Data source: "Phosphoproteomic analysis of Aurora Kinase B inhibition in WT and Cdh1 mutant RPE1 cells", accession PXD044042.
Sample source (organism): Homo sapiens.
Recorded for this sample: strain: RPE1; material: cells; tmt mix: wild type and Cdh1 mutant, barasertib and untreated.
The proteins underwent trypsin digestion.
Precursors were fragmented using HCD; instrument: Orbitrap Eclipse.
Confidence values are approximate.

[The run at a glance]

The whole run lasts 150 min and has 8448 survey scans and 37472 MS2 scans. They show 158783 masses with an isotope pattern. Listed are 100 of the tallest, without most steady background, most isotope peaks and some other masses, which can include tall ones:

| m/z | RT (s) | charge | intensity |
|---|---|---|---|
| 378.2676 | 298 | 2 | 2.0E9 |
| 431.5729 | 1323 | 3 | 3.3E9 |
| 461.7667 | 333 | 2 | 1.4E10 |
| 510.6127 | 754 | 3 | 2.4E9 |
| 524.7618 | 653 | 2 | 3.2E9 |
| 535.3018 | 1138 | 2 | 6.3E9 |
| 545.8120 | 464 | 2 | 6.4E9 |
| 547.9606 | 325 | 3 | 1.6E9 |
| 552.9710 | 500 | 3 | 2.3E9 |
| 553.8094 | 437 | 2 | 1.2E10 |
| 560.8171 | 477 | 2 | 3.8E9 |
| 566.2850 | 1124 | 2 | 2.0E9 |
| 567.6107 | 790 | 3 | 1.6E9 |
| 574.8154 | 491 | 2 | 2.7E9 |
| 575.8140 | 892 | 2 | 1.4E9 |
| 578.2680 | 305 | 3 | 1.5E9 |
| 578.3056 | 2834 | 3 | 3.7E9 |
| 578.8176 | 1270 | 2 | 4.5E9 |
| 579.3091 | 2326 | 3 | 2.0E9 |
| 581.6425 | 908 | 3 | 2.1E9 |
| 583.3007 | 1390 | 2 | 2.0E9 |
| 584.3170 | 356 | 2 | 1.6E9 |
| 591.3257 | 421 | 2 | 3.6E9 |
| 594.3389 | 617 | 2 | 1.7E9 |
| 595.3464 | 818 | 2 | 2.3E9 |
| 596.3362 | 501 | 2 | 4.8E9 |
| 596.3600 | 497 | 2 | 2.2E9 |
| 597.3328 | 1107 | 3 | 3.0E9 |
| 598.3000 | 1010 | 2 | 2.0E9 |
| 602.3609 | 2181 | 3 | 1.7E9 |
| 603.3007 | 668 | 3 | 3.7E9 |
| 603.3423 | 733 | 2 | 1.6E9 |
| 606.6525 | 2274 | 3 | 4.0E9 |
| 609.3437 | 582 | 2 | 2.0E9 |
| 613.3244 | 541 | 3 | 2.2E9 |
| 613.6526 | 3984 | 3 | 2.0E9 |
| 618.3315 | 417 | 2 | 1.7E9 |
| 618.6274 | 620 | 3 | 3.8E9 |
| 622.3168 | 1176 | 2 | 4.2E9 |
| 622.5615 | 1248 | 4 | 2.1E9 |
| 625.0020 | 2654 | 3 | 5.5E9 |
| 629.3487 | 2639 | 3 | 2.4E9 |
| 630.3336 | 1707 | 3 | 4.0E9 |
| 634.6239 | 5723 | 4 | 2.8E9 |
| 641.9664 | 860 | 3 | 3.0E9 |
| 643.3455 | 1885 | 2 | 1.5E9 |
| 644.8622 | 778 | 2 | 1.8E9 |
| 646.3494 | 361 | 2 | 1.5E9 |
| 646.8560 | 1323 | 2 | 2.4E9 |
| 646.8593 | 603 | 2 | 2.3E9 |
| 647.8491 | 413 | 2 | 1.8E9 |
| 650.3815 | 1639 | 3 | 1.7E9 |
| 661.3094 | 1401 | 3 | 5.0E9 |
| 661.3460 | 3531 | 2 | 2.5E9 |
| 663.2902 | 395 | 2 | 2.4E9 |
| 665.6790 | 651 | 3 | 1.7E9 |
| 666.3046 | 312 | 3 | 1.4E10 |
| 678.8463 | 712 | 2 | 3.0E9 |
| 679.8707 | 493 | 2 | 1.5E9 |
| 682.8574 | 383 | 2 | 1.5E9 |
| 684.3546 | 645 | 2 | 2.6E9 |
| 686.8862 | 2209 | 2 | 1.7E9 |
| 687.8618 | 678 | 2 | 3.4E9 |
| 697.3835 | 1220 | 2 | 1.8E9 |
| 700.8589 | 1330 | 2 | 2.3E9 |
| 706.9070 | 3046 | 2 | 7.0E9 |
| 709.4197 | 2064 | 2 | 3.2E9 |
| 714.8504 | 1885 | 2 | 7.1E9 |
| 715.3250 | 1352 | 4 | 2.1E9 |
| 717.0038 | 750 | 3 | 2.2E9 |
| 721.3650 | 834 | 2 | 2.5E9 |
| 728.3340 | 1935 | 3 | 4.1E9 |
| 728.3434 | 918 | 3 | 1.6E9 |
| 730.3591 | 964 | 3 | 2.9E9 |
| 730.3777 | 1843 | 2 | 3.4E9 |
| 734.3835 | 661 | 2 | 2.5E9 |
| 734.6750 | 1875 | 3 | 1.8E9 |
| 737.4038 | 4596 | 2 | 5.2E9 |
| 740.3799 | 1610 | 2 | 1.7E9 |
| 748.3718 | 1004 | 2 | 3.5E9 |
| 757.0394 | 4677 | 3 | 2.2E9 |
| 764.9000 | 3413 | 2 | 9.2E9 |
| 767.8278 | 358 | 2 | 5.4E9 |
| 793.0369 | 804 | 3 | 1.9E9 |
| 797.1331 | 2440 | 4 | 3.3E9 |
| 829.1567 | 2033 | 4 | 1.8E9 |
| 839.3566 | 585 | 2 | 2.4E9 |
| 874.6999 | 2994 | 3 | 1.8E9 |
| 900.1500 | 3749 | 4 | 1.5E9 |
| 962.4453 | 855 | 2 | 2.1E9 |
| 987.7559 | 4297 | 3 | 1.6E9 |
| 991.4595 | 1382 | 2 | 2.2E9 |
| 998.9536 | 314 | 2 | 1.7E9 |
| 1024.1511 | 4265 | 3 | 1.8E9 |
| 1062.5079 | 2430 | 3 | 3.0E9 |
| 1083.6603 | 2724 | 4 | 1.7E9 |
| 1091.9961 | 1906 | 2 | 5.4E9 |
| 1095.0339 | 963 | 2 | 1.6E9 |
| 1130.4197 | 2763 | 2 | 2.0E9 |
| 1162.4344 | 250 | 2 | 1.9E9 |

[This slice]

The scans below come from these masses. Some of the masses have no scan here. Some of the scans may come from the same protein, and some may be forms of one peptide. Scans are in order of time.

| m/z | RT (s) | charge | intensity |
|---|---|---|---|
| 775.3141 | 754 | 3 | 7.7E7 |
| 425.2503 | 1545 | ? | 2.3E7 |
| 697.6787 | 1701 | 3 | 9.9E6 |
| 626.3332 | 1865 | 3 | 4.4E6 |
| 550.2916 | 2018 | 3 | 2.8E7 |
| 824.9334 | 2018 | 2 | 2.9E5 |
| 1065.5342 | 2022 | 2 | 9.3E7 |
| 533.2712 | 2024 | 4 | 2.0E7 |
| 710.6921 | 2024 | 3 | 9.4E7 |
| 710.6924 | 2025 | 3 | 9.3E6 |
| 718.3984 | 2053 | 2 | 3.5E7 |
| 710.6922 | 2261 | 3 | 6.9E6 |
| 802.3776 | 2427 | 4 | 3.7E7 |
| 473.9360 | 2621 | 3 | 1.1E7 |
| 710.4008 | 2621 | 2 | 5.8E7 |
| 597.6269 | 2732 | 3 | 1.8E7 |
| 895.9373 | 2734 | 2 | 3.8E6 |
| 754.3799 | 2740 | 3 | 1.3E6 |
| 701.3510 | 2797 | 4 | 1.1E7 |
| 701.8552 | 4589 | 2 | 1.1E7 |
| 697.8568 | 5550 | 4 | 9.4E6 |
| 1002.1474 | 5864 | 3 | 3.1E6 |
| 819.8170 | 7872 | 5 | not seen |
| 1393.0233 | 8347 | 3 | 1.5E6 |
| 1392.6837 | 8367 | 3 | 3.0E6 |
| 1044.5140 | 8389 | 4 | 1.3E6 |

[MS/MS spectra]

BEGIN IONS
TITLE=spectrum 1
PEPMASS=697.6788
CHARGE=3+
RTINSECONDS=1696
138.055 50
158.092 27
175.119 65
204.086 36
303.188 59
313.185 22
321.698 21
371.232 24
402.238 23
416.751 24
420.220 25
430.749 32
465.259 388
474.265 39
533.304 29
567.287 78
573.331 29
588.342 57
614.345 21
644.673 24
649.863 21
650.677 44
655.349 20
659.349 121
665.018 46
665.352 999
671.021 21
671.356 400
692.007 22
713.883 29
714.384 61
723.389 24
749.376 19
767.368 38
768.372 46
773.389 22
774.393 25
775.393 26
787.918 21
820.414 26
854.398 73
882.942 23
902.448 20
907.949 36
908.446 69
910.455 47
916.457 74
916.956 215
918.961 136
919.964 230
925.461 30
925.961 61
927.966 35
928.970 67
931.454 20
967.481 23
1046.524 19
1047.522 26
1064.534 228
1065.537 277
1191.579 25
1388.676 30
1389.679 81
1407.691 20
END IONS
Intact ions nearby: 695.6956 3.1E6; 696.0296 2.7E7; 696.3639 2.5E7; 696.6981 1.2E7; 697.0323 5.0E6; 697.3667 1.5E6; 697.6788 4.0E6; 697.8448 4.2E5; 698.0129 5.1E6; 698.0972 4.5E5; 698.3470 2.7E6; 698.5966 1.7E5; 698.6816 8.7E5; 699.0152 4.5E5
Putative IDs:
* [+304.2071]-SGRPTGS[+79.9663]PLSAEFSGTR	confident, 99%
From: Tensin-3 (TNS3, Q68CZ2)
Annotation: 175.119 y1, 420.220 y4, 567.287 y5, 767.368 y7, 854.398 y8, 967.481 y9, 1064.534 y10, 303.188 b3 2+, 402.238 b5 2+, 430.749 b6 2+, 158.092 y1-NH3, 1046.524 y10-H2O, 1388.676 y14-H3PO4, 588.342 b3-NH3, 465.259 b7-H3PO4 2+, 713.883 b12-H3PO4 2+, 665.018 p-H3PO4 3+, 692.007 p-NH3 3+, 1065.537 y10 iso1

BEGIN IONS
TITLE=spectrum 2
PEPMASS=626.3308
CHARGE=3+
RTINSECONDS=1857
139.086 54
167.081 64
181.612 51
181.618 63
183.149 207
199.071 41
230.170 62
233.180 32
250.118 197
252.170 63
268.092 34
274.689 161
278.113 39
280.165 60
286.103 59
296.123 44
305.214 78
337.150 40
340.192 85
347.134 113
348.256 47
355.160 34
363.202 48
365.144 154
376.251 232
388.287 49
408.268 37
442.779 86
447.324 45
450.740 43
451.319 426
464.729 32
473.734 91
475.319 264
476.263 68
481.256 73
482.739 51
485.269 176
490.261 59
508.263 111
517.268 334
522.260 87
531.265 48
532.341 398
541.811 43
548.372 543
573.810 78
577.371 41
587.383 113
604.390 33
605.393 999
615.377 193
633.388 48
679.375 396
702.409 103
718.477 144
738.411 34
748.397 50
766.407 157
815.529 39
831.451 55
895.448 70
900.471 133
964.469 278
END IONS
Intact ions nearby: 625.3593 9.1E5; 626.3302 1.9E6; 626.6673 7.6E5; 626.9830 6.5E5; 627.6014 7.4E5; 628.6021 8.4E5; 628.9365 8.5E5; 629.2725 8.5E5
Putative IDs:
* [+304.2071]-AVGM[+15.9949]SES[+79.9663]PIGPK[+304.2071]	confident, 99%
From: Tensin-3 (TNS3, Q68CZ2)
Annotation: 451.319 y1, 548.372 y2, 274.689 y2 2+, 605.393 y3, 718.477 y4, 815.529 y5, 408.268 y5 2+, 376.251 b1, 475.319 b2, 532.341 b3, 679.375 b4, 766.407 b5, 895.448 b6, 587.383 y3-H2O, 442.779 y6-H3PO4 2+, 615.377 b4-CH4SO, 702.409 b5-CH4SO, 748.397 b5-H2O, 831.451 b6-CH4SO, 964.469 b7-H3PO4, 348.256 a1, 447.324 a2, 738.411 a5, 305.214 whole tag

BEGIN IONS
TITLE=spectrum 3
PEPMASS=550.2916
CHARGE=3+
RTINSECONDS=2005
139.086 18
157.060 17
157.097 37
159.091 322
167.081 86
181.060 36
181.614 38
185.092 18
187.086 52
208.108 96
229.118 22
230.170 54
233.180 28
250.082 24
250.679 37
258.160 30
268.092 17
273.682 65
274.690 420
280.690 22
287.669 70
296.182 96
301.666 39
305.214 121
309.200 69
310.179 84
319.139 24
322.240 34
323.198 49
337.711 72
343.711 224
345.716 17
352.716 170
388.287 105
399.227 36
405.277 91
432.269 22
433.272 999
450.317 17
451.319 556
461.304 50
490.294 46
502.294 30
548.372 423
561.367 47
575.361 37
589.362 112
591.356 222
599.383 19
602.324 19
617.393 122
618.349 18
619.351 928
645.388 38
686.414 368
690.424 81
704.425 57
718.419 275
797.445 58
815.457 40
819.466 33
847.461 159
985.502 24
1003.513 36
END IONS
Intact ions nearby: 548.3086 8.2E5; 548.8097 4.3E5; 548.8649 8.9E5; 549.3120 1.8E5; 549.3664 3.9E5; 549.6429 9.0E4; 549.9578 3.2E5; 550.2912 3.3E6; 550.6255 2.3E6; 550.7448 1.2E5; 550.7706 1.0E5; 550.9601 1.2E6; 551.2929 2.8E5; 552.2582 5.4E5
Putative IDs:
* [+304.2071]-QWVESS[+79.9663]PK[+304.2071]	confident, 98%
From: Tensin-3 (TNS3, Q68CZ2)
Annotation: 451.319 y1, 548.372 y2, 274.690 y2 2+, 433.272 b1, 619.351 b2, 718.419 b3, 847.461 b4, 617.393 y3-H3PO4, 309.200 y3-H3PO4 2+, 704.425 y4-H3PO4, 352.716 y4-H3PO4 2+, 602.324 b2-NH3, 1003.513 b6-H3PO4, 405.277 a1, 591.356 a2, 690.424 a3, 819.466 a4, 229.118 VE internal, 159.091 immonium W, 305.214 whole tag

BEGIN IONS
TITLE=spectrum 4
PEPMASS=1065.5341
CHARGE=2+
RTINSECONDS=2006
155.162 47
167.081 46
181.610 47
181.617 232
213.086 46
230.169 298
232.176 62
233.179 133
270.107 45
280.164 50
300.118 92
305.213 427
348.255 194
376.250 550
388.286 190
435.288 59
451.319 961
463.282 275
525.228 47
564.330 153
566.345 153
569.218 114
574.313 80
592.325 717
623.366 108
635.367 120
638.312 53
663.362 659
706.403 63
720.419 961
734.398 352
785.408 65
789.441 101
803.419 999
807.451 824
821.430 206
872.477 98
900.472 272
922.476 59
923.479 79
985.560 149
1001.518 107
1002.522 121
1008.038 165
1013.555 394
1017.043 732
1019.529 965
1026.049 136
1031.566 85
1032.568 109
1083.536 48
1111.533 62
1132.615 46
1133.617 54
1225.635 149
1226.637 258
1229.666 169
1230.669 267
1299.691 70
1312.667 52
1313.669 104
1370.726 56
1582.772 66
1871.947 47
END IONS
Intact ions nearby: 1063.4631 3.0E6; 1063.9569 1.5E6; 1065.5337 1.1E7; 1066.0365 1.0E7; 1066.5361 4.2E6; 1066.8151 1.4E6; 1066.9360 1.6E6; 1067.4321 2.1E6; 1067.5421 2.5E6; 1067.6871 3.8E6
Putative IDs:
* [+304.2071]-ASEAAS[+79.9663]PLPDSPGDK[+304.2071]	confident, 99%
From: Tensin-3 (TNS3, Q68CZ2)
Annotation: 451.319 y1, 566.345 y2, 623.366 y3, 720.419 y4, 807.451 y5, 922.476 y6, 1019.529 y7, 1132.615 y8, 1229.666 y9, 376.250 b1, 463.282 b2, 592.325 b3, 663.362 b4, 734.398 b5, 1111.533 b8, 789.441 y5-H2O, 1001.518 y7-H2O, 785.408 y13-H3PO4 2+, 574.313 b3-H2O, 803.419 b6-H3PO4, 900.472 b7-H3PO4, 1013.555 b8-H3PO4, 1225.635 b10-H3PO4, 1312.667 b11-H3PO4, 348.255 a1, 435.288 a2, 564.330 a3, 635.367 a4, 706.403 a5, 1083.536 a8, 213.086 PD internal, 270.107 PGD internal, 300.118 PDS internal, 569.218 PDSPGD internal, 305.213 whole tag, 1002.522 y7-H2O iso1, 1133.617 y8 iso1

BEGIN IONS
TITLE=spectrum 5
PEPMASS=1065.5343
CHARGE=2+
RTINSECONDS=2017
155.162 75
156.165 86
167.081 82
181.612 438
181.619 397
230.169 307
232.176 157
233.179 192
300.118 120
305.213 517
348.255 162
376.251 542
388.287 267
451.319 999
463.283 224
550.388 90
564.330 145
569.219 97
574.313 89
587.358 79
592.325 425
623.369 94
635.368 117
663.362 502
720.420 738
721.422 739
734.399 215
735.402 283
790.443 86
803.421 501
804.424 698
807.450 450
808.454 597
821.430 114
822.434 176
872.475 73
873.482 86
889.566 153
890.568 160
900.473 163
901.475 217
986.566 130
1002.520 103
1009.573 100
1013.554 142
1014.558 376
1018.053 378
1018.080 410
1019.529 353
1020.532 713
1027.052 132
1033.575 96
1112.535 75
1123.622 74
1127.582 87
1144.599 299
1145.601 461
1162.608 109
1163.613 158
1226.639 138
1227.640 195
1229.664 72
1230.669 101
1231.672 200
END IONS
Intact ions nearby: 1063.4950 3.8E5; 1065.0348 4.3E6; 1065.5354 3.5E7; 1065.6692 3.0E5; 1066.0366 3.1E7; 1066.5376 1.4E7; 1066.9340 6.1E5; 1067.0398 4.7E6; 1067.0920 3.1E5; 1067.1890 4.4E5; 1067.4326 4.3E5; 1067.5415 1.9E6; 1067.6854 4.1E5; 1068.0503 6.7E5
The same precursor as scan 4 and at about the same time. Shared peaks include scan 4's b4, b5, y1, y3, y4, y5, y7 and y9.
Putative IDs:
* [+304.2071]-ASEAAS[+79.9663]PLPDSPGDK[+304.2071]	confident, 99%
From: Tensin-3 (TNS3, Q68CZ2)
Annotation: 451.319 y1, 623.369 y3, 720.420 y4, 807.450 y5, 1019.529 y7, 1229.664 y9, 376.251 b1, 463.283 b2, 592.325 b3, 663.362 b4, 734.399 b5, 574.313 b3-H2O, 803.421 b6-H3PO4, 900.473 b7-H3PO4, 1013.554 b8-H3PO4, 348.255 a1, 564.330 a3, 635.368 a4, 300.118 PDS internal, 569.219 PDSPGD internal, 305.213 whole tag, 1230.669 y9 iso1

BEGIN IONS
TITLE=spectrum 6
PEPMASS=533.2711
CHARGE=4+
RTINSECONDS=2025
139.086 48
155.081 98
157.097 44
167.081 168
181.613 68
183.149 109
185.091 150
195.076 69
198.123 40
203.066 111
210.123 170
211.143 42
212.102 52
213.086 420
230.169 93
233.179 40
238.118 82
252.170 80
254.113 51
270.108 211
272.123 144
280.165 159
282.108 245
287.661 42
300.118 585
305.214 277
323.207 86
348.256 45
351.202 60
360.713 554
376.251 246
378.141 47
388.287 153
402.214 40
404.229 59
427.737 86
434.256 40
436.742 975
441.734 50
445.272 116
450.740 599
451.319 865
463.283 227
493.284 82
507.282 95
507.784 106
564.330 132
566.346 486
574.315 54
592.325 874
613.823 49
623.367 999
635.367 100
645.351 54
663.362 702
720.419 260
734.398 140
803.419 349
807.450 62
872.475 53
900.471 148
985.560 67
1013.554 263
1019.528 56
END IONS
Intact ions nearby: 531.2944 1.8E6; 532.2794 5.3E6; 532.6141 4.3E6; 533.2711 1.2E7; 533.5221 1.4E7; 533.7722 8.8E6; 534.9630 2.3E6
Same neutral mass as scan 5, at another charge and at about the same time. Shared peaks include that scan's b3, b4, b5, y1, y3, y4, y5 and y7.
Putative IDs:
* [+304.2071]-ASEAAS[+79.9663]PLPDSPGDK[+304.2071]	confident, 99%
From: Tensin-3 (TNS3, Q68CZ2)
Annotation: 451.319 y1, 566.346 y2, 623.367 y3, 720.419 y4, 360.713 y4 2+, 807.450 y5, 404.229 y5 2+, 1019.528 y7, 376.251 b1, 463.283 b2, 592.325 b3, 663.362 b4, 734.398 b5, 445.272 b2-H2O, 574.315 b3-H2O, 645.351 b4-H2O, 803.419 b6-H3PO4, 900.471 b7-H3PO4, 1013.554 b8-H3PO4, 348.256 a1, 564.330 a3, 635.367 a4, 155.081 PG internal, 157.097 SP-CO internal, 167.081 SP-H2O internal, 183.149 PL-CO internal, 185.091 SP internal, 203.066 DS internal, 211.143 PL internal, 213.086 PD internal, 254.113 EAA-H2O internal, 270.108 PGD internal, 272.123 EAA internal, 282.108 PDS-H2O internal, 300.118 PDS internal, 378.141 S[+79.9663]PL internal, 305.214 whole tag

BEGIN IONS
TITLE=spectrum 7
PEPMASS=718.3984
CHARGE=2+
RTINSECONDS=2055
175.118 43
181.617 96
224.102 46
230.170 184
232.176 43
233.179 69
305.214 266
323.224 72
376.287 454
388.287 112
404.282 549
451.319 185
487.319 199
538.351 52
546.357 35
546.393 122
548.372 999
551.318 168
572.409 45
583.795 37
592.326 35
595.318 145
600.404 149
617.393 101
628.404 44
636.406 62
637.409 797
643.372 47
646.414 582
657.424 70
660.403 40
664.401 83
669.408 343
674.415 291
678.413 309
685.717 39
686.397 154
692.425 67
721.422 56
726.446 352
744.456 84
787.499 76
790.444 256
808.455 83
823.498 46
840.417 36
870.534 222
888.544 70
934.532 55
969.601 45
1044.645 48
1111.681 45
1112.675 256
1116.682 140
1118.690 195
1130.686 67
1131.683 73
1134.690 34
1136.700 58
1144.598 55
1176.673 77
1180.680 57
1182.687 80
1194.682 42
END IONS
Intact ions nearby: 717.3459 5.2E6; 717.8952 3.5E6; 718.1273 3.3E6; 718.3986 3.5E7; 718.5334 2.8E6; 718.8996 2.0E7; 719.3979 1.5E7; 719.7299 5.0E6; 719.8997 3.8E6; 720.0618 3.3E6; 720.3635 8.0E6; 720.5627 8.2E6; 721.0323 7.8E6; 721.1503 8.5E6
Putative IDs:
* [+304.2071]-VM[+15.9949]IGS[+79.9663]PK[+304.2071]	confident, 99%
From: Tensin-3 (TNS3, Q68CZ2)
Annotation: 451.319 y1, 548.372 y2, 404.282 b1, 551.318 b2, 664.401 b3, 721.422 b4, 617.393 y3-H3PO4, 674.415 y4-H3PO4, 787.499 y5-H3PO4, 934.532 y6-H3PO4, 487.319 b2-CH4SO, 600.404 b3-CH4SO, 657.424 b4-CH4SO, 790.444 b5-H3PO4, 376.287 a1, 636.406 a3, 669.408 p-H3PO4 2+, 686.397 p-CH4SO 2+, 305.214 whole tag

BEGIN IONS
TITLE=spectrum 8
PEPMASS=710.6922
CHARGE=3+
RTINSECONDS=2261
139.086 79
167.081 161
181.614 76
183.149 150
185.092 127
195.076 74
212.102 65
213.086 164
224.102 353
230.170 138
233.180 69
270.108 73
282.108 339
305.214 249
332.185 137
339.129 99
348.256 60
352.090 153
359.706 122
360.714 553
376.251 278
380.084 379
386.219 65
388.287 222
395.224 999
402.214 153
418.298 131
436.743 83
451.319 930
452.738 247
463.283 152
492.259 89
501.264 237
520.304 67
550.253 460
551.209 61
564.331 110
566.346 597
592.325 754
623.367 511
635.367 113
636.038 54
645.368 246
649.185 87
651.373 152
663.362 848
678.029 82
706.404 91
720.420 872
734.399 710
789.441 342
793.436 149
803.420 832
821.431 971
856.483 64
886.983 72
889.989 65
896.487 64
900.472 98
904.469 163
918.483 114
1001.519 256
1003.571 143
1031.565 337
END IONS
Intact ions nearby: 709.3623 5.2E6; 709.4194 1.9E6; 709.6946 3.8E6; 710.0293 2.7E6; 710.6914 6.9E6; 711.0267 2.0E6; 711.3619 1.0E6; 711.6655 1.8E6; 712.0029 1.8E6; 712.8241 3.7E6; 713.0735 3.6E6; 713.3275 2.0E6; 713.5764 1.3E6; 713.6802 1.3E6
Same neutral mass as scan 6, at another charge, but 4 min later. A modification may sit on another residue here, which would move the fragments between the two sites. Recurring here: that scan's b3, b4, b5, y1, y2, y3, y4 and y4 2+.
Putative IDs:
* [+304.2071]-ASEAASPLPDS[+79.9663]PGDK[+304.2071]	confident, 99%
From: Tensin-3 (TNS3, Q68CZ2)
Annotation: 451.319 y1, 566.346 y2, 623.367 y3, 720.420 y4, 360.714 y4 2+, 550.253 y7 2+, 376.251 b1, 463.283 b2, 592.325 b3, 663.362 b4, 734.399 b5, 821.431 b6, 918.483 b7, 1031.565 b8, 789.441 y5-H3PO4, 395.224 y5-H3PO4 2+, 904.469 y6-H3PO4, 452.738 y6-H3PO4 2+, 1001.519 y7-H3PO4, 501.264 y7-H3PO4 2+, 803.420 b6-H2O, 900.472 b7-H2O, 348.256 a1, 564.331 a3, 635.367 a4, 706.404 a5, 793.436 a6, 1003.571 a8, 678.029 p-H3PO4 3+, 167.081 SP-H2O internal, 185.092 SP internal, 213.086 PD internal, 270.108 PGD internal, 380.084 PDS[+79.9663] internal, 649.185 PDS[+79.9663]PGD internal, 305.214 whole tag

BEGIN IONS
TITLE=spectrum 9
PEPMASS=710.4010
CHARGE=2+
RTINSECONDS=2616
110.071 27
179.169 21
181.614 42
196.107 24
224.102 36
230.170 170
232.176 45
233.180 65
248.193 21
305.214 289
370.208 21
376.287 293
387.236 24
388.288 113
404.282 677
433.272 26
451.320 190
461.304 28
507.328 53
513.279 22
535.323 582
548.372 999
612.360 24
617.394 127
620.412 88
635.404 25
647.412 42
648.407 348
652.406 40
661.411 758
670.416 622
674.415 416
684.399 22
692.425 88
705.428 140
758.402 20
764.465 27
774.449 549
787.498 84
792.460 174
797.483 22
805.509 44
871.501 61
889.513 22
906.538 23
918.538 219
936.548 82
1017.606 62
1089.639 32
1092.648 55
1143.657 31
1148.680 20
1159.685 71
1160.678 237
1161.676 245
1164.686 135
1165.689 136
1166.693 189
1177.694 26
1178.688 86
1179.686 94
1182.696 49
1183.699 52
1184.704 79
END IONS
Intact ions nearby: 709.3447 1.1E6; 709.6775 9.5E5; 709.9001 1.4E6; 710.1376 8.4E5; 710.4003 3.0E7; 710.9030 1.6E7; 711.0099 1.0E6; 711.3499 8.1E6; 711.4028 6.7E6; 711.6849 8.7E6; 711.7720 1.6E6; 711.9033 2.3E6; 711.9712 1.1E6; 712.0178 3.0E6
Against scan 7, the neutral mass is about 15.99 Da lighter. The peaks in common include that scan's b1, y1 and y2. Shifted by that mass: that scan's b2 to 535.323, b3 to 648.407, b4 to 705.428.
Putative IDs:
* [+304.2071]-VMIGS[+79.9663]PK[+304.2071]	confident, 99%
From: Tensin-3 (TNS3, Q68CZ2)
Annotation: 451.320 y1, 548.372 y2, 404.282 b1, 535.323 b2, 648.407 b3, 705.428 b4, 617.394 y3-H3PO4, 674.415 y4-H3PO4, 787.498 y5-H3PO4, 918.538 y6-H3PO4, 774.449 b5-H3PO4, 871.501 b6-H3PO4, 376.287 a1, 507.328 a2, 620.412 a3, 661.411 p-H3PO4 2+, 305.214 whole tag

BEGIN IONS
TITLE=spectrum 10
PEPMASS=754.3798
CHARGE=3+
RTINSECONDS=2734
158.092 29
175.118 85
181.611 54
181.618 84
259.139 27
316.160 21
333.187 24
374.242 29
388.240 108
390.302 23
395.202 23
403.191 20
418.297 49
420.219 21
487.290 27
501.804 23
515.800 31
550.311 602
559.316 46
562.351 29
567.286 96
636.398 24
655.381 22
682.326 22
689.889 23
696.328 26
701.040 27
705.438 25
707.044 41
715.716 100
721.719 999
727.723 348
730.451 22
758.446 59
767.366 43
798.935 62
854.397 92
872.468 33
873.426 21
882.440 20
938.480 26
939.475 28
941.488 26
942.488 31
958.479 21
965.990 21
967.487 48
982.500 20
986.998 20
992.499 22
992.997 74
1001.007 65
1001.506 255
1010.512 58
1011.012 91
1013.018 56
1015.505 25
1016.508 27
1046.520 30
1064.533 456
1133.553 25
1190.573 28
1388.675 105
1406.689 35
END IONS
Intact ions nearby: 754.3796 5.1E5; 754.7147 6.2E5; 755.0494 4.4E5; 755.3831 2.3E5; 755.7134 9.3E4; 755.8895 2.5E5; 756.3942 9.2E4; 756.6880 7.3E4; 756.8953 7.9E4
Against scan 1, this peptide measures about 170.10 Da heavier. The peaks in common include that scan's y1, y4, y5, y7, y8, y9 and y10. Moved by the same mass, divided by the ion's charge: that scan's b3 2+ to 388.240 (b5 2+ here), b5 2+ to 487.290 (b7 2+ here), b6 2+ to 515.800 (b8 2+ here).
Putative IDs:
* [+304.2071]-LGSGRPTGS[+79.9663]PLSAEFSGTR	confident, 99%
From: Tensin-3 (TNS3, Q68CZ2)
Annotation: 175.118 y1, 333.187 y3, 420.219 y4, 567.286 y5, 696.328 y6, 767.366 y7, 854.397 y8, 967.487 y9, 1064.533 y10, 418.297 b1, 562.351 b3, 388.240 b5 2+, 487.290 b7 2+, 515.800 b8 2+, 158.092 y1-NH3, 259.139 y2-NH3, 316.160 y3-NH3, 403.191 y4-NH3, 1046.520 y10-H2O, 1133.553 y11-H3PO4, 1190.573 y12-H3PO4, 1388.675 y14-H3PO4, 873.426 y18-H3PO4 2+, 758.446 b5-NH3, 550.311 b9-H3PO4 2+, 655.381 b11-H3PO4 2+, 798.935 b14-H3PO4 2+, 872.468 b15-H3PO4 2+, 390.302 a1, 721.719 p-H3PO4 3+

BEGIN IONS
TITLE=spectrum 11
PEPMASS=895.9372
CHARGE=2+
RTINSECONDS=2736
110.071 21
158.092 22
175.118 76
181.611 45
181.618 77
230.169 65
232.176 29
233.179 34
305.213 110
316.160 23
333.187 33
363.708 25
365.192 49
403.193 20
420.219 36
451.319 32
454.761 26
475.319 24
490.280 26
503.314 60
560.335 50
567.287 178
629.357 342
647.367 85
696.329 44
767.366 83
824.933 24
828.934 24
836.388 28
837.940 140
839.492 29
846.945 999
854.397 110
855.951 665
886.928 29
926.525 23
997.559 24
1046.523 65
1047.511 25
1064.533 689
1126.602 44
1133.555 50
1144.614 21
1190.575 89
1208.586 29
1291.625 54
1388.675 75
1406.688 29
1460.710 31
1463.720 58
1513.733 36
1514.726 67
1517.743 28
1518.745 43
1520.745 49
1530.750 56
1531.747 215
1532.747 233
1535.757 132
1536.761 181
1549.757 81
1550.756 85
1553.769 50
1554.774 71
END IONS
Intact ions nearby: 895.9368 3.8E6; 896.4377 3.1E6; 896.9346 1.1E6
Relative to scan 1, the neutral mass is about 300.15 Da lighter. Shared peaks include that scan's y1, y4, y5, y7, y8 and y10.
Putative IDs:
* [+304.2071]-PTGS[+79.9663]PLSAEFSGTR	confident, 99%
From: Tensin-3 (TNS3, Q68CZ2)
Annotation: 175.118 y1, 333.187 y3, 420.219 y4, 567.287 y5, 696.329 y6, 767.366 y7, 854.397 y8, 1064.533 y10, 503.314 b2, 560.335 b3, 158.092 y1-NH3, 316.160 y3-NH3, 403.193 y4-NH3, 836.388 y8-H2O, 1046.523 y10-H2O, 1047.511 y10-NH3, 1133.555 y11-H3PO4, 1190.575 y12-H3PO4, 1291.625 y13-H3PO4, 629.357 b4-H3PO4, 839.492 b6-H3PO4, 926.525 b7-H3PO4, 997.559 b8-H3PO4, 1126.602 b9-H3PO4, 475.319 a2, 846.945 p-H3PO4 2+, 886.928 p-H2O 2+, 305.213 whole tag

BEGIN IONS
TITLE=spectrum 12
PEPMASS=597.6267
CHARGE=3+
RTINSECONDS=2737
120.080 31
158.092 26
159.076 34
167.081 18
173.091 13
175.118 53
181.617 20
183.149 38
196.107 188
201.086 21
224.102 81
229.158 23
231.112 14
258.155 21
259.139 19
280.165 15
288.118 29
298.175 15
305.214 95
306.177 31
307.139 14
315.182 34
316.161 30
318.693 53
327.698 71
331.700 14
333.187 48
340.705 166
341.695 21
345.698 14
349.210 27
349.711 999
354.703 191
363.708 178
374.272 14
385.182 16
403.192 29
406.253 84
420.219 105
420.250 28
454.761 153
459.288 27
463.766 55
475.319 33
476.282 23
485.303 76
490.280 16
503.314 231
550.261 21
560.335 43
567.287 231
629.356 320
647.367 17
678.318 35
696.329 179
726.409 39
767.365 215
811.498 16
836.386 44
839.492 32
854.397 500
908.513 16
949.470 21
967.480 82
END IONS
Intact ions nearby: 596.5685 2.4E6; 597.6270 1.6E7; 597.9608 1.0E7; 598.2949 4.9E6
Same neutral mass as scan 11, in a different charge state and at about the same time. Shared peaks include that scan's b3, y1, y3, y4, y5, y6, y7 and y8.
Putative IDs:
* [+304.2071]-PTGS[+79.9663]PLSAEFSGTR	confident, 99%
From: Tensin-3 (TNS3, Q68CZ2)
Annotation: 175.118 y1, 333.187 y3, 420.219 y4, 567.287 y5, 696.329 y6, 767.365 y7, 854.397 y8, 967.480 y9, 503.314 b2, 560.335 b3, 158.092 y1-NH3, 258.155 y2-H2O, 259.139 y2-NH3, 316.161 y3-NH3, 403.192 y4-NH3, 550.261 y5-NH3, 678.318 y6-H2O, 836.386 y8-H2O, 949.470 y9-H2O, 485.303 b2-H2O, 629.356 b4-H3PO4, 726.409 b5-H3PO4, 839.492 b6-H3PO4, 374.272 a1, 475.319 a2, 159.076 TG internal, 173.091 AE-CO internal, 201.086 AE internal, 280.165 PLS-H2O internal, 288.118 SAE internal, 298.175 PLS internal, 120.080 immonium F, 305.214 whole tag

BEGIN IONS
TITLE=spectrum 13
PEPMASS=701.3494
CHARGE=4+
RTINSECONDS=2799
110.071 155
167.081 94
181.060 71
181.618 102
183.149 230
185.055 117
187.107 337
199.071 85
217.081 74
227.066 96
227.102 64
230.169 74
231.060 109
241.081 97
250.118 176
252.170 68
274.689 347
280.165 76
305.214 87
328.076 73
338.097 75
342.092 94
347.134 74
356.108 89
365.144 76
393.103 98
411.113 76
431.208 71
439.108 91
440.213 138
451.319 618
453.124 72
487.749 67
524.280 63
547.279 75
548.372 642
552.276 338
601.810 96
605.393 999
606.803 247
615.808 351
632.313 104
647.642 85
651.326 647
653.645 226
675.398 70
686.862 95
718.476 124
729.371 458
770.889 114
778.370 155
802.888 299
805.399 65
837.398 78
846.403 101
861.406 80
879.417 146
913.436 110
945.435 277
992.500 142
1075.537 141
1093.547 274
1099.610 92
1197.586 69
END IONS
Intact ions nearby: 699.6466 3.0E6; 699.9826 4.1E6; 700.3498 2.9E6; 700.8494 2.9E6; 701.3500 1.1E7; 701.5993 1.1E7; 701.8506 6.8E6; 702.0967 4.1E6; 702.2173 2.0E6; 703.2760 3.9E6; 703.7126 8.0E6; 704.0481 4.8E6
Against scan 2, this peptide measures about 925.40 Da heavier. Shared peaks include that scan's y1, y2, y2 2+, y3 and y4.
Putative IDs:
* [+304.2071]-SC[+57.0215]PETLTHAVGM[+15.9949]SES[+79.9663]PIGPK[+304.2071]	fairly confident, 90%
* [+304.2071]-SC[+57.0215]PETLTHAVGM[+15.9949]S[+79.9663]ESPIGPK[+304.2071]	doubtful, 5%
Positional isomers that this scan does not fully resolve.
From: Tensin-3 (TNS3, Q68CZ2)
Annotation for the leading candidate: 451.319 y1, 548.372 y2, 274.689 y2 2+, 605.393 y3, 718.476 y4, 552.276 b2, 778.370 b4, 879.417 b5, 992.500 b6, 1093.547 b7, 615.808 b8 2+, 651.326 b9 2+, 729.371 b11 2+, 802.888 b12 2+, 846.403 b13 2+, 547.279 y7-H2O 2+, 861.406 b5-H2O, 1075.537 b7-H2O, 606.803 b8-H2O 2+, 837.398 b13-H2O 2+, 945.435 b15-H3PO4 2+, 524.280 a2, 199.071 SE-H2O internal, 217.081 SE internal, 227.102 PE internal, 110.071 immonium H, 305.214 whole tag

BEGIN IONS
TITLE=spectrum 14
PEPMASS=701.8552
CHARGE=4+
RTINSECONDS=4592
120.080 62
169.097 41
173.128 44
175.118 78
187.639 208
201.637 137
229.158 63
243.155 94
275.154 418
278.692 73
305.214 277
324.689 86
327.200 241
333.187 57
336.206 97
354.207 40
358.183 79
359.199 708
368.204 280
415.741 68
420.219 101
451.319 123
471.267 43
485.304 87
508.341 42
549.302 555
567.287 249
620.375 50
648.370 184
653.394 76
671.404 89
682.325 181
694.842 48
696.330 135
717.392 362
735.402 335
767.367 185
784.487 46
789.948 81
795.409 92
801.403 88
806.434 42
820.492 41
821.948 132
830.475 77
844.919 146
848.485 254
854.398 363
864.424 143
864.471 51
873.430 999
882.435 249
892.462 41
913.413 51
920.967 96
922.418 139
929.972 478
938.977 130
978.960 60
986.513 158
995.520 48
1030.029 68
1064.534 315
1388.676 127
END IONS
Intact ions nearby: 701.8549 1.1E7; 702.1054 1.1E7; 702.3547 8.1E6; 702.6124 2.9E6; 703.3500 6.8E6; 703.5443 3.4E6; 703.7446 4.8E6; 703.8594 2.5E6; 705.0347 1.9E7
Compared with scan 10, the neutral mass is about 543.27 Da heavier. The peaks in common include that scan's y1, y3, y4, y5, y6, y7, y8 and y10.
Putative IDs:
* [+304.2071]-PM[+15.9949]VSLLGSGRPTGS[+79.9663]PLSAEFSGTR	fairly confident, 90%
* [+304.2071]-PM[+15.9949]VSLLGSGRPT[+79.9663]GSPLSAEFSGTR	doubtful, 10%
Positional isomers that this scan does not fully resolve.
From: Tensin-3 (TNS3, Q68CZ2)
Annotation for the leading candidate: 175.118 y1, 333.187 y3, 420.219 y4, 567.287 y5, 696.330 y6, 767.367 y7, 854.398 y8, 1064.534 y10, 922.418 y18 2+, 978.960 y19 2+, 549.302 b2, 648.370 b3, 735.402 b4, 848.485 b5, 1388.676 y14-H3PO4, 694.842 y14-H3PO4 2+, 801.403 y16-H3PO4 2+, 844.919 y17-H3PO4 2+, 873.430 y18-H3PO4 2+, 913.413 y18-H2O 2+, 929.972 y19-H3PO4 2+, 986.513 y20-H3PO4 2+, 1030.029 y21-H3PO4 2+, 485.304 b2-CH4SO, 671.404 b4-CH4SO, 717.392 b4-H2O, 784.487 b5-CH4SO, 830.475 b5-H2O, 821.948 b14-H3PO4 2+, 620.375 a3, 820.492 a5, 358.183 GSGR internal, 120.080 immonium F, 305.214 whole tag

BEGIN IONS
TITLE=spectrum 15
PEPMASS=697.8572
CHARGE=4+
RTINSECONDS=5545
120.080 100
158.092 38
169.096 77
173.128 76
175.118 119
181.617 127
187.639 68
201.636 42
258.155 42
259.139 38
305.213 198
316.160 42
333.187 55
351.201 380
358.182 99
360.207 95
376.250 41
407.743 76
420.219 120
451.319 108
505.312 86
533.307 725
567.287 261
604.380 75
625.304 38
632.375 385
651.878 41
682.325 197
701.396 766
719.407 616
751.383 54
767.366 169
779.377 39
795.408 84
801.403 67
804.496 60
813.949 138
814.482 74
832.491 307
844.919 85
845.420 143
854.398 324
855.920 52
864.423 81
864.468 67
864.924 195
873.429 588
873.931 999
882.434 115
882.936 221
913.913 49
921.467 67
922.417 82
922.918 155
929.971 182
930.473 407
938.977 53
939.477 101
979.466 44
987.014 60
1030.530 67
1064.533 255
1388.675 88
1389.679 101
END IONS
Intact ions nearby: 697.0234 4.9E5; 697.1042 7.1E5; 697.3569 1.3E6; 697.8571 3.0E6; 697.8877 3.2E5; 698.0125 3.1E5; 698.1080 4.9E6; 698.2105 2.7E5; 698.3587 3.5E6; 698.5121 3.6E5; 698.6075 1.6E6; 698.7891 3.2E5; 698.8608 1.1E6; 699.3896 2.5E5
Compared with scan 14, the neutral mass is about 15.99 Da lighter. Recurring here: scan 14's y1, y3, y4, y5, y7, y8, y10 and y18 2+. Shifted by that mass: scan 14's b2 to 533.307, b3 to 632.375, b4 to 719.407, b5 to 832.491.
Putative IDs:
* [+304.2071]-PMVSLLGSGRPTGS[+79.9663]PLSAEFSGTR	fairly confident, 90%
* [+304.2071]-PMVSLLGSGRPT[+79.9663]GSPLSAEFSGTR	doubtful, 10%
Positional isomers that this scan does not fully resolve.
From: Tensin-3 (TNS3, Q68CZ2)
Annotation for the leading candidate: 175.118 y1, 333.187 y3, 420.219 y4, 567.287 y5, 767.366 y7, 854.398 y8, 1064.533 y10, 922.417 y18 2+, 533.307 b2, 632.375 b3, 719.407 b4, 832.491 b5, 651.878 b10 2+, 158.092 y1-NH3, 258.155 y2-H2O, 259.139 y2-NH3, 316.160 y3-NH3, 1388.675 y14-H3PO4, 801.403 y16-H3PO4 2+, 844.919 y17-H3PO4 2+, 873.429 y18-H3PO4 2+, 929.971 y19-H3PO4 2+, 701.396 b4-H2O, 814.482 b5-H2O, 813.949 b14-H3PO4 2+, 505.312 a2, 604.380 a3, 804.496 a5, 358.182 GSGR internal, 120.080 immonium F, 305.213 whole tag, 845.420 y17-H3PO4 2+ iso1, 873.931 y18-H3PO4 2+ iso1, 922.918 y18 2+ iso1, 1389.679 y14-H3PO4 iso1

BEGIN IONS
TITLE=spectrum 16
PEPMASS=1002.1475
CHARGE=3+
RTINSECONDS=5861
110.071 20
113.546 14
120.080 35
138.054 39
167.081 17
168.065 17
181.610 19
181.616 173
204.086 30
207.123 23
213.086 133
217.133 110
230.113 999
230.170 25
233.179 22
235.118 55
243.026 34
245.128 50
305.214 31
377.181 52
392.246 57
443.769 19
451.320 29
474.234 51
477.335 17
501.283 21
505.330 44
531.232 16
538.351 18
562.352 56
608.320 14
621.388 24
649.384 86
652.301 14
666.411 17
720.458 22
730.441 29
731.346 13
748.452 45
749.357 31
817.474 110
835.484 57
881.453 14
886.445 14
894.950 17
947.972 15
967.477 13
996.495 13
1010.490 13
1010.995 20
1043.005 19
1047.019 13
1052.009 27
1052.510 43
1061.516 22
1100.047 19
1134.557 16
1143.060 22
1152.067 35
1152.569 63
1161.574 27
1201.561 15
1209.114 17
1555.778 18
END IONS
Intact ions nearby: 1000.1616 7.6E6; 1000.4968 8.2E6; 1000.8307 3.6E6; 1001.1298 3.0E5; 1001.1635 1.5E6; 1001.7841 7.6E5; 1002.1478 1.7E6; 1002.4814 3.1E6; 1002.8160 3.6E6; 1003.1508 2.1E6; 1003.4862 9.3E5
Putative IDs:
* [+304.2071]-SLGSVSPS[+79.9663]SSGFSSPHSGSTISIPFPN	doubtful, 30%
* [+304.2071]-SLGSVSPSSSGFSS[+79.9663]PHSGSTISIPFPN	doubtful, 20%
* [+304.2071]-SLGSVSPSSSGFSSPHSGSTIS[+79.9663]IPFPN	doubtful, 10%
* [+304.2071]-SLGSVSPSSSGFSSPHSGS[+79.9663]TISIPFPN	doubtful, 5%
Positional isomers that this scan does not fully resolve.
From: Tensin-3 (TNS3, Q68CZ2), if the peptide is right
Annotation for the leading candidate: 230.113 y2, 377.181 y3, 474.234 y4, 392.246 b1, 505.330 b2, 562.352 b3, 649.384 b4, 748.452 b5, 835.484 b6, 213.086 y2-NH3, 1201.561 y25-H3PO4 2+, 730.441 b5-H2O, 817.474 b6-H2O, 477.335 a2, 621.388 a4, 720.458 a5, 207.123 PH-CO internal, 217.133 PF-CO internal, 235.118 PH internal, 245.128 PF internal, 110.071 immonium H, 120.080 immonium F, 305.214 whole tag

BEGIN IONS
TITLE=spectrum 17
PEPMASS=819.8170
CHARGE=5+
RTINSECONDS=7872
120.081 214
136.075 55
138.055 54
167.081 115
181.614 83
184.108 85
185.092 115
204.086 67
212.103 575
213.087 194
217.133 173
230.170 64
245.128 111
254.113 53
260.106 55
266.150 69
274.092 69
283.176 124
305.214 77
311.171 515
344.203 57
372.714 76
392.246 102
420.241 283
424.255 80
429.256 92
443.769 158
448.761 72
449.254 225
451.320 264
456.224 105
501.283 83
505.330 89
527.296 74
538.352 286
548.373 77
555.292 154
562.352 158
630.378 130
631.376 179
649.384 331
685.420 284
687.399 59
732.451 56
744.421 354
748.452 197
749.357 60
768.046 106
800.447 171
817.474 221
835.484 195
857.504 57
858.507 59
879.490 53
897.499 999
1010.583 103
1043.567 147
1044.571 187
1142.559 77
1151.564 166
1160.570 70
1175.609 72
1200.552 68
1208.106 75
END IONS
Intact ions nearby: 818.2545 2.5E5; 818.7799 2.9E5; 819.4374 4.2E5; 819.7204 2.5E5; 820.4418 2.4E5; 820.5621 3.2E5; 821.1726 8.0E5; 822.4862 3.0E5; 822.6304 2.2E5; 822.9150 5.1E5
Putative IDs:
* [+304.2071]-SLGSVSPS[+79.9663]SSGFSSPHSGSTISIPFPNVLPDFSK[+304.2071]	doubtful, 35%
* [+304.2071]-SLGSVSPSSSGFSS[+79.9663]PHSGSTISIPFPNVLPDFSK[+304.2071]	doubtful, 15%
* [+304.2071]-SLGSVS[+79.9663]PSSSGFSSPHSGSTISIPFPNVLPDFSK[+304.2071]	doubtful, 10%
* [+304.2071]-SLGSVSPSS[+79.9663]SGFSSPHSGSTISIPFPNVLPDFSK[+304.2071]	doubtful, 10%
Positional isomers that this scan does not fully resolve.
From: Tensin-3 (TNS3, Q68CZ2), if the peptide is right
Annotation for the leading candidate: 451.320 y1, 538.352 y2, 685.420 y3, 800.447 y4, 897.499 y5, 449.254 y5 2+, 1010.583 y6, 392.246 b1, 505.330 b2, 562.352 b3, 649.384 b4, 748.452 b5, 835.484 b6, 879.490 y5-H2O, 631.376 b4-H2O, 817.474 b6-H2O, 1160.570 b22-H3PO4 2+, 1200.552 b22-H2O 2+, 167.081 SP-H2O internal, 184.108 PN-CO internal, 185.092 SP internal, 212.103 PN internal, 213.087 PD internal, 217.133 PF-CO internal, 245.128 PF internal, 311.171 PNV internal, 424.255 PNVL internal, 456.224 PFPN internal, 555.292 PFPNV internal, 120.081 immonium F, 305.214 whole tag

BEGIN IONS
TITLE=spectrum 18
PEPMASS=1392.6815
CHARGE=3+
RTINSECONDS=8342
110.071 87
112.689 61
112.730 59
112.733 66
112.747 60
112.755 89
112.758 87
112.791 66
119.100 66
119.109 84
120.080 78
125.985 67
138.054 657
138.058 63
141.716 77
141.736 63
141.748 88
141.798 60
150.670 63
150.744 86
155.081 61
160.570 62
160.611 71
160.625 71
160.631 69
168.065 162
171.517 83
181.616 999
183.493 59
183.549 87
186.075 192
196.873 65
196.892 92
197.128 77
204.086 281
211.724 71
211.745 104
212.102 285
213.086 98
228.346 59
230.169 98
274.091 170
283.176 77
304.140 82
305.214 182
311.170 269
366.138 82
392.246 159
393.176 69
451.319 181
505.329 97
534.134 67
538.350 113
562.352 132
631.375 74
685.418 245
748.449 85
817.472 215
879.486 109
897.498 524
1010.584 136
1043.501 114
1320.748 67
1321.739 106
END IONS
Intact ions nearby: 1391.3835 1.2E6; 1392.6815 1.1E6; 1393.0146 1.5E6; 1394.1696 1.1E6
Putative IDs:
* [+304.2071]-SLGSVS[+79.9663]PSSSGFSS[+79.9663]PHSGSTISIPFPNVLPDFSK[+304.2071] at M+1	doubtful, 25%
* [+304.2071]-SLGSVS[+79.9663]PSS[+79.9663]SGFSSPHSGSTISIPFPNVLPDFSK[+304.2071] at M+1	doubtful, 10%
* [+304.2071]-SLGSVS[+79.9663]PS[+79.9663]SSGFSSPHSGSTISIPFPNVLPDFSK[+304.2071] at M+1	doubtful, 10%
* [+304.2071]-SLGSVS[+79.9663]PSSS[+79.9663]GFSSPHSGSTISIPFPNVLPDFSK[+304.2071] at M+1	doubtful, 5%
Positional isomers that this scan does not fully resolve.
From: Tensin-3 (TNS3, Q68CZ2), if the peptide is right
Annotation for the leading candidate: 451.319 y1, 538.350 y2, 685.418 y3, 897.498 y5, 1010.584 y6, 1320.748 y9, 392.246 b1, 505.329 b2, 562.352 b3, 748.449 b5, 879.486 y5-H2O, 631.375 b4-H2O, 817.472 b6-H3PO4, 311.170 PNV internal, 110.071 immonium H, 120.080 immonium F, 305.214 whole tag

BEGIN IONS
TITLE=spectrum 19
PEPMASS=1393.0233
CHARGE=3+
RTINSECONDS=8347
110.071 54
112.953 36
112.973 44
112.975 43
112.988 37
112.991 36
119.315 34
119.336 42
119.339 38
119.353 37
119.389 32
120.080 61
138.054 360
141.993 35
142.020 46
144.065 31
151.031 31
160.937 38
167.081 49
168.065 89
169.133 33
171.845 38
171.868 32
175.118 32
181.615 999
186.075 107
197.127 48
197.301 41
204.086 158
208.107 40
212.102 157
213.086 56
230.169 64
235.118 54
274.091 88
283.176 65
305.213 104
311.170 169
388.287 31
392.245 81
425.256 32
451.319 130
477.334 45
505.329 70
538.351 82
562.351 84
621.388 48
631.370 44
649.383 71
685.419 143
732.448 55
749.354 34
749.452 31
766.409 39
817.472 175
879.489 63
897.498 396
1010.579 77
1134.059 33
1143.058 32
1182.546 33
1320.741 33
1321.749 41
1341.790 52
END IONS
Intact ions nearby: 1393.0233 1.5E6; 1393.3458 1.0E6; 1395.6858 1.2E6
Putative IDs:
* [+304.2071]-SLGSVS[+79.9663]PSSSGFSS[+79.9663]PHSGSTISIPFPNVLPDFSK[+304.2071] at M+2	doubtful, 25%
* [+304.2071]-SLGSVS[+79.9663]PSSSGFSSPHSGSTIS[+79.9663]IPFPNVLPDFSK[+304.2071] at M+2	doubtful, 10%
* [+304.2071]-SLGSVS[+79.9663]PSSSGFSSPHS[+79.9663]GSTISIPFPNVLPDFSK[+304.2071] at M+2	doubtful, 5%
* [+304.2071]-SLGSVS[+79.9663]PSSSGFSSPHSGS[+79.9663]TISIPFPNVLPDFSK[+304.2071] at M+2	doubtful, 5%
Positional isomers that this scan does not fully resolve.
From: Tensin-3 (TNS3, Q68CZ2), if the peptide is right
Annotation for the leading candidate: 451.319 y1, 538.351 y2, 685.419 y3, 897.498 y5, 1010.579 y6, 1320.741 y9, 392.245 b1, 505.329 b2, 562.351 b3, 649.383 b4, 879.489 y5-H2O, 631.370 b4-H2O, 817.472 b6-H3PO4, 477.334 a2, 621.388 a4, 311.170 PNV internal, 110.071 immonium H, 120.080 immonium F, 305.213 whole tag, 1321.749 y9 iso1

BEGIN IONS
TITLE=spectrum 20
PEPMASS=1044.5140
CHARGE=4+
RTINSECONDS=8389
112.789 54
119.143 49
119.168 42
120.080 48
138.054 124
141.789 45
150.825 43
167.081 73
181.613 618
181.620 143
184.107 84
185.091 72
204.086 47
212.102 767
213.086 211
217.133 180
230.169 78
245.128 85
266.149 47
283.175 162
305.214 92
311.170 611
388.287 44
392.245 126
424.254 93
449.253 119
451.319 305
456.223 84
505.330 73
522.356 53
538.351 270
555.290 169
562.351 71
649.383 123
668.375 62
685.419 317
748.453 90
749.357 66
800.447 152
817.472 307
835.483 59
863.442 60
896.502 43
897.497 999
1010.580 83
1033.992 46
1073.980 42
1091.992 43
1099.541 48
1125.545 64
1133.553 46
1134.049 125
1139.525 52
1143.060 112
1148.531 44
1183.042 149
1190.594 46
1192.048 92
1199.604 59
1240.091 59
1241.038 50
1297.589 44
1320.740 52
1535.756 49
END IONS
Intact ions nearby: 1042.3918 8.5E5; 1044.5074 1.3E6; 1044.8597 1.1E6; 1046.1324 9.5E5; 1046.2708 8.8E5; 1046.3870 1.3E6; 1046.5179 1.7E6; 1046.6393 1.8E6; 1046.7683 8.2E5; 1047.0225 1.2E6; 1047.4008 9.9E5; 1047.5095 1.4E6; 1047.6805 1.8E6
Putative IDs: not identified

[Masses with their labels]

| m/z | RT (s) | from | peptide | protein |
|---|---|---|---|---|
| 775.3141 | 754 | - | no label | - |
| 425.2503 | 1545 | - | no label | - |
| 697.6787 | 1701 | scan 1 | [+304.2071]-SGRPTGS[+79.9663]PLSAEFSGTR | TNS3 |
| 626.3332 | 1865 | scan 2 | [+304.2071]-AVGM[+15.9949]SES[+79.9663]PIGPK[+304.2071] | TNS3 |
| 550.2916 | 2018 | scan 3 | [+304.2071]-QWVESS[+79.9663]PK[+304.2071] | TNS3 |
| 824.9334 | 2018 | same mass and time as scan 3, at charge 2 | [+304.2071]-QWVESS[+79.9663]PK[+304.2071] | TNS3 |
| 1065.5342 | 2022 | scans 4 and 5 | [+304.2071]-ASEAAS[+79.9663]PLPDSPGDK[+304.2071] | TNS3 |
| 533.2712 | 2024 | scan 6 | [+304.2071]-ASEAAS[+79.9663]PLPDSPGDK[+304.2071] | TNS3 |
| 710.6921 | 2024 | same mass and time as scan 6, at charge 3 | [+304.2071]-ASEAAS[+79.9663]PLPDSPGDK[+304.2071] | TNS3 |
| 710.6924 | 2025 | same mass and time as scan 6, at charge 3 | [+304.2071]-ASEAAS[+79.9663]PLPDSPGDK[+304.2071] | TNS3 |
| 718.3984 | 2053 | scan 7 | [+304.2071]-VM[+15.9949]IGS[+79.9663]PK[+304.2071] | TNS3 |
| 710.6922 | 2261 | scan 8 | [+304.2071]-ASEAASPLPDS[+79.9663]PGDK[+304.2071] | TNS3 |
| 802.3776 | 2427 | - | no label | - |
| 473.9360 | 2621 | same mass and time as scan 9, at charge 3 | [+304.2071]-VMIGS[+79.9663]PK[+304.2071] | TNS3 |
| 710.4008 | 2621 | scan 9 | [+304.2071]-VMIGS[+79.9663]PK[+304.2071] | TNS3 |
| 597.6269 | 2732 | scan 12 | [+304.2071]-PTGS[+79.9663]PLSAEFSGTR | TNS3 |
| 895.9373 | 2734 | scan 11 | [+304.2071]-PTGS[+79.9663]PLSAEFSGTR | TNS3 |
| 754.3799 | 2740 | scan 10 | [+304.2071]-LGSGRPTGS[+79.9663]PLSAEFSGTR | TNS3 |
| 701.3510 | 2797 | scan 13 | [+304.2071]-SC[+57.0215]PETLTHAVGM[+15.9949]SES[+79.9663]PIGPK[+304.2071] (site uncertain) | TNS3 |
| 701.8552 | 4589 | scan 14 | [+304.2071]-PM[+15.9949]VSLLGSGRPTGS[+79.9663]PLSAEFSGTR (site uncertain) | TNS3 |
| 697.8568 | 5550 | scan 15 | [+304.2071]-PMVSLLGSGRPTGS[+79.9663]PLSAEFSGTR (site uncertain) | TNS3 |
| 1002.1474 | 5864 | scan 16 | [+304.2071]-SLGSVSPS[+79.9663]SSGFSSPHSGSTISIPFPN (only a guess) | TNS3, if the peptide is right |
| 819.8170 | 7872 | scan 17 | [+304.2071]-SLGSVSPS[+79.9663]SSGFSSPHSGSTISIPFPNVLPDFSK[+304.2071] (only a guess) | TNS3, if the peptide is right |
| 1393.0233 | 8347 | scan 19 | [+304.2071]-SLGSVS[+79.9663]PSSSGFSS[+79.9663]PHSGSTISIPFPNVLPDFSK[+304.2071] at M+2 (only a guess) | TNS3, if the peptide is right |
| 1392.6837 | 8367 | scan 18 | [+304.2071]-SLGSVS[+79.9663]PSSSGFSS[+79.9663]PHSGSTISIPFPNVLPDFSK[+304.2071] at M+1 (only a guess) | TNS3, if the peptide is right |
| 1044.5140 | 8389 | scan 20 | no label | - |

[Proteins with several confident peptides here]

- Scans 1, 2, 3, 4, 5, 6, 7, 8, 9, 10, 11, 12, 13, 14 and 15: 9 peptides of Tensin-3 (TNS3, Q68CZ2). These scans cover residues 887-906, 948-979, 1144-1158 and 1437-1443 of its 1445 residues. Scans 16, 17, 18 and 19 may belong here too.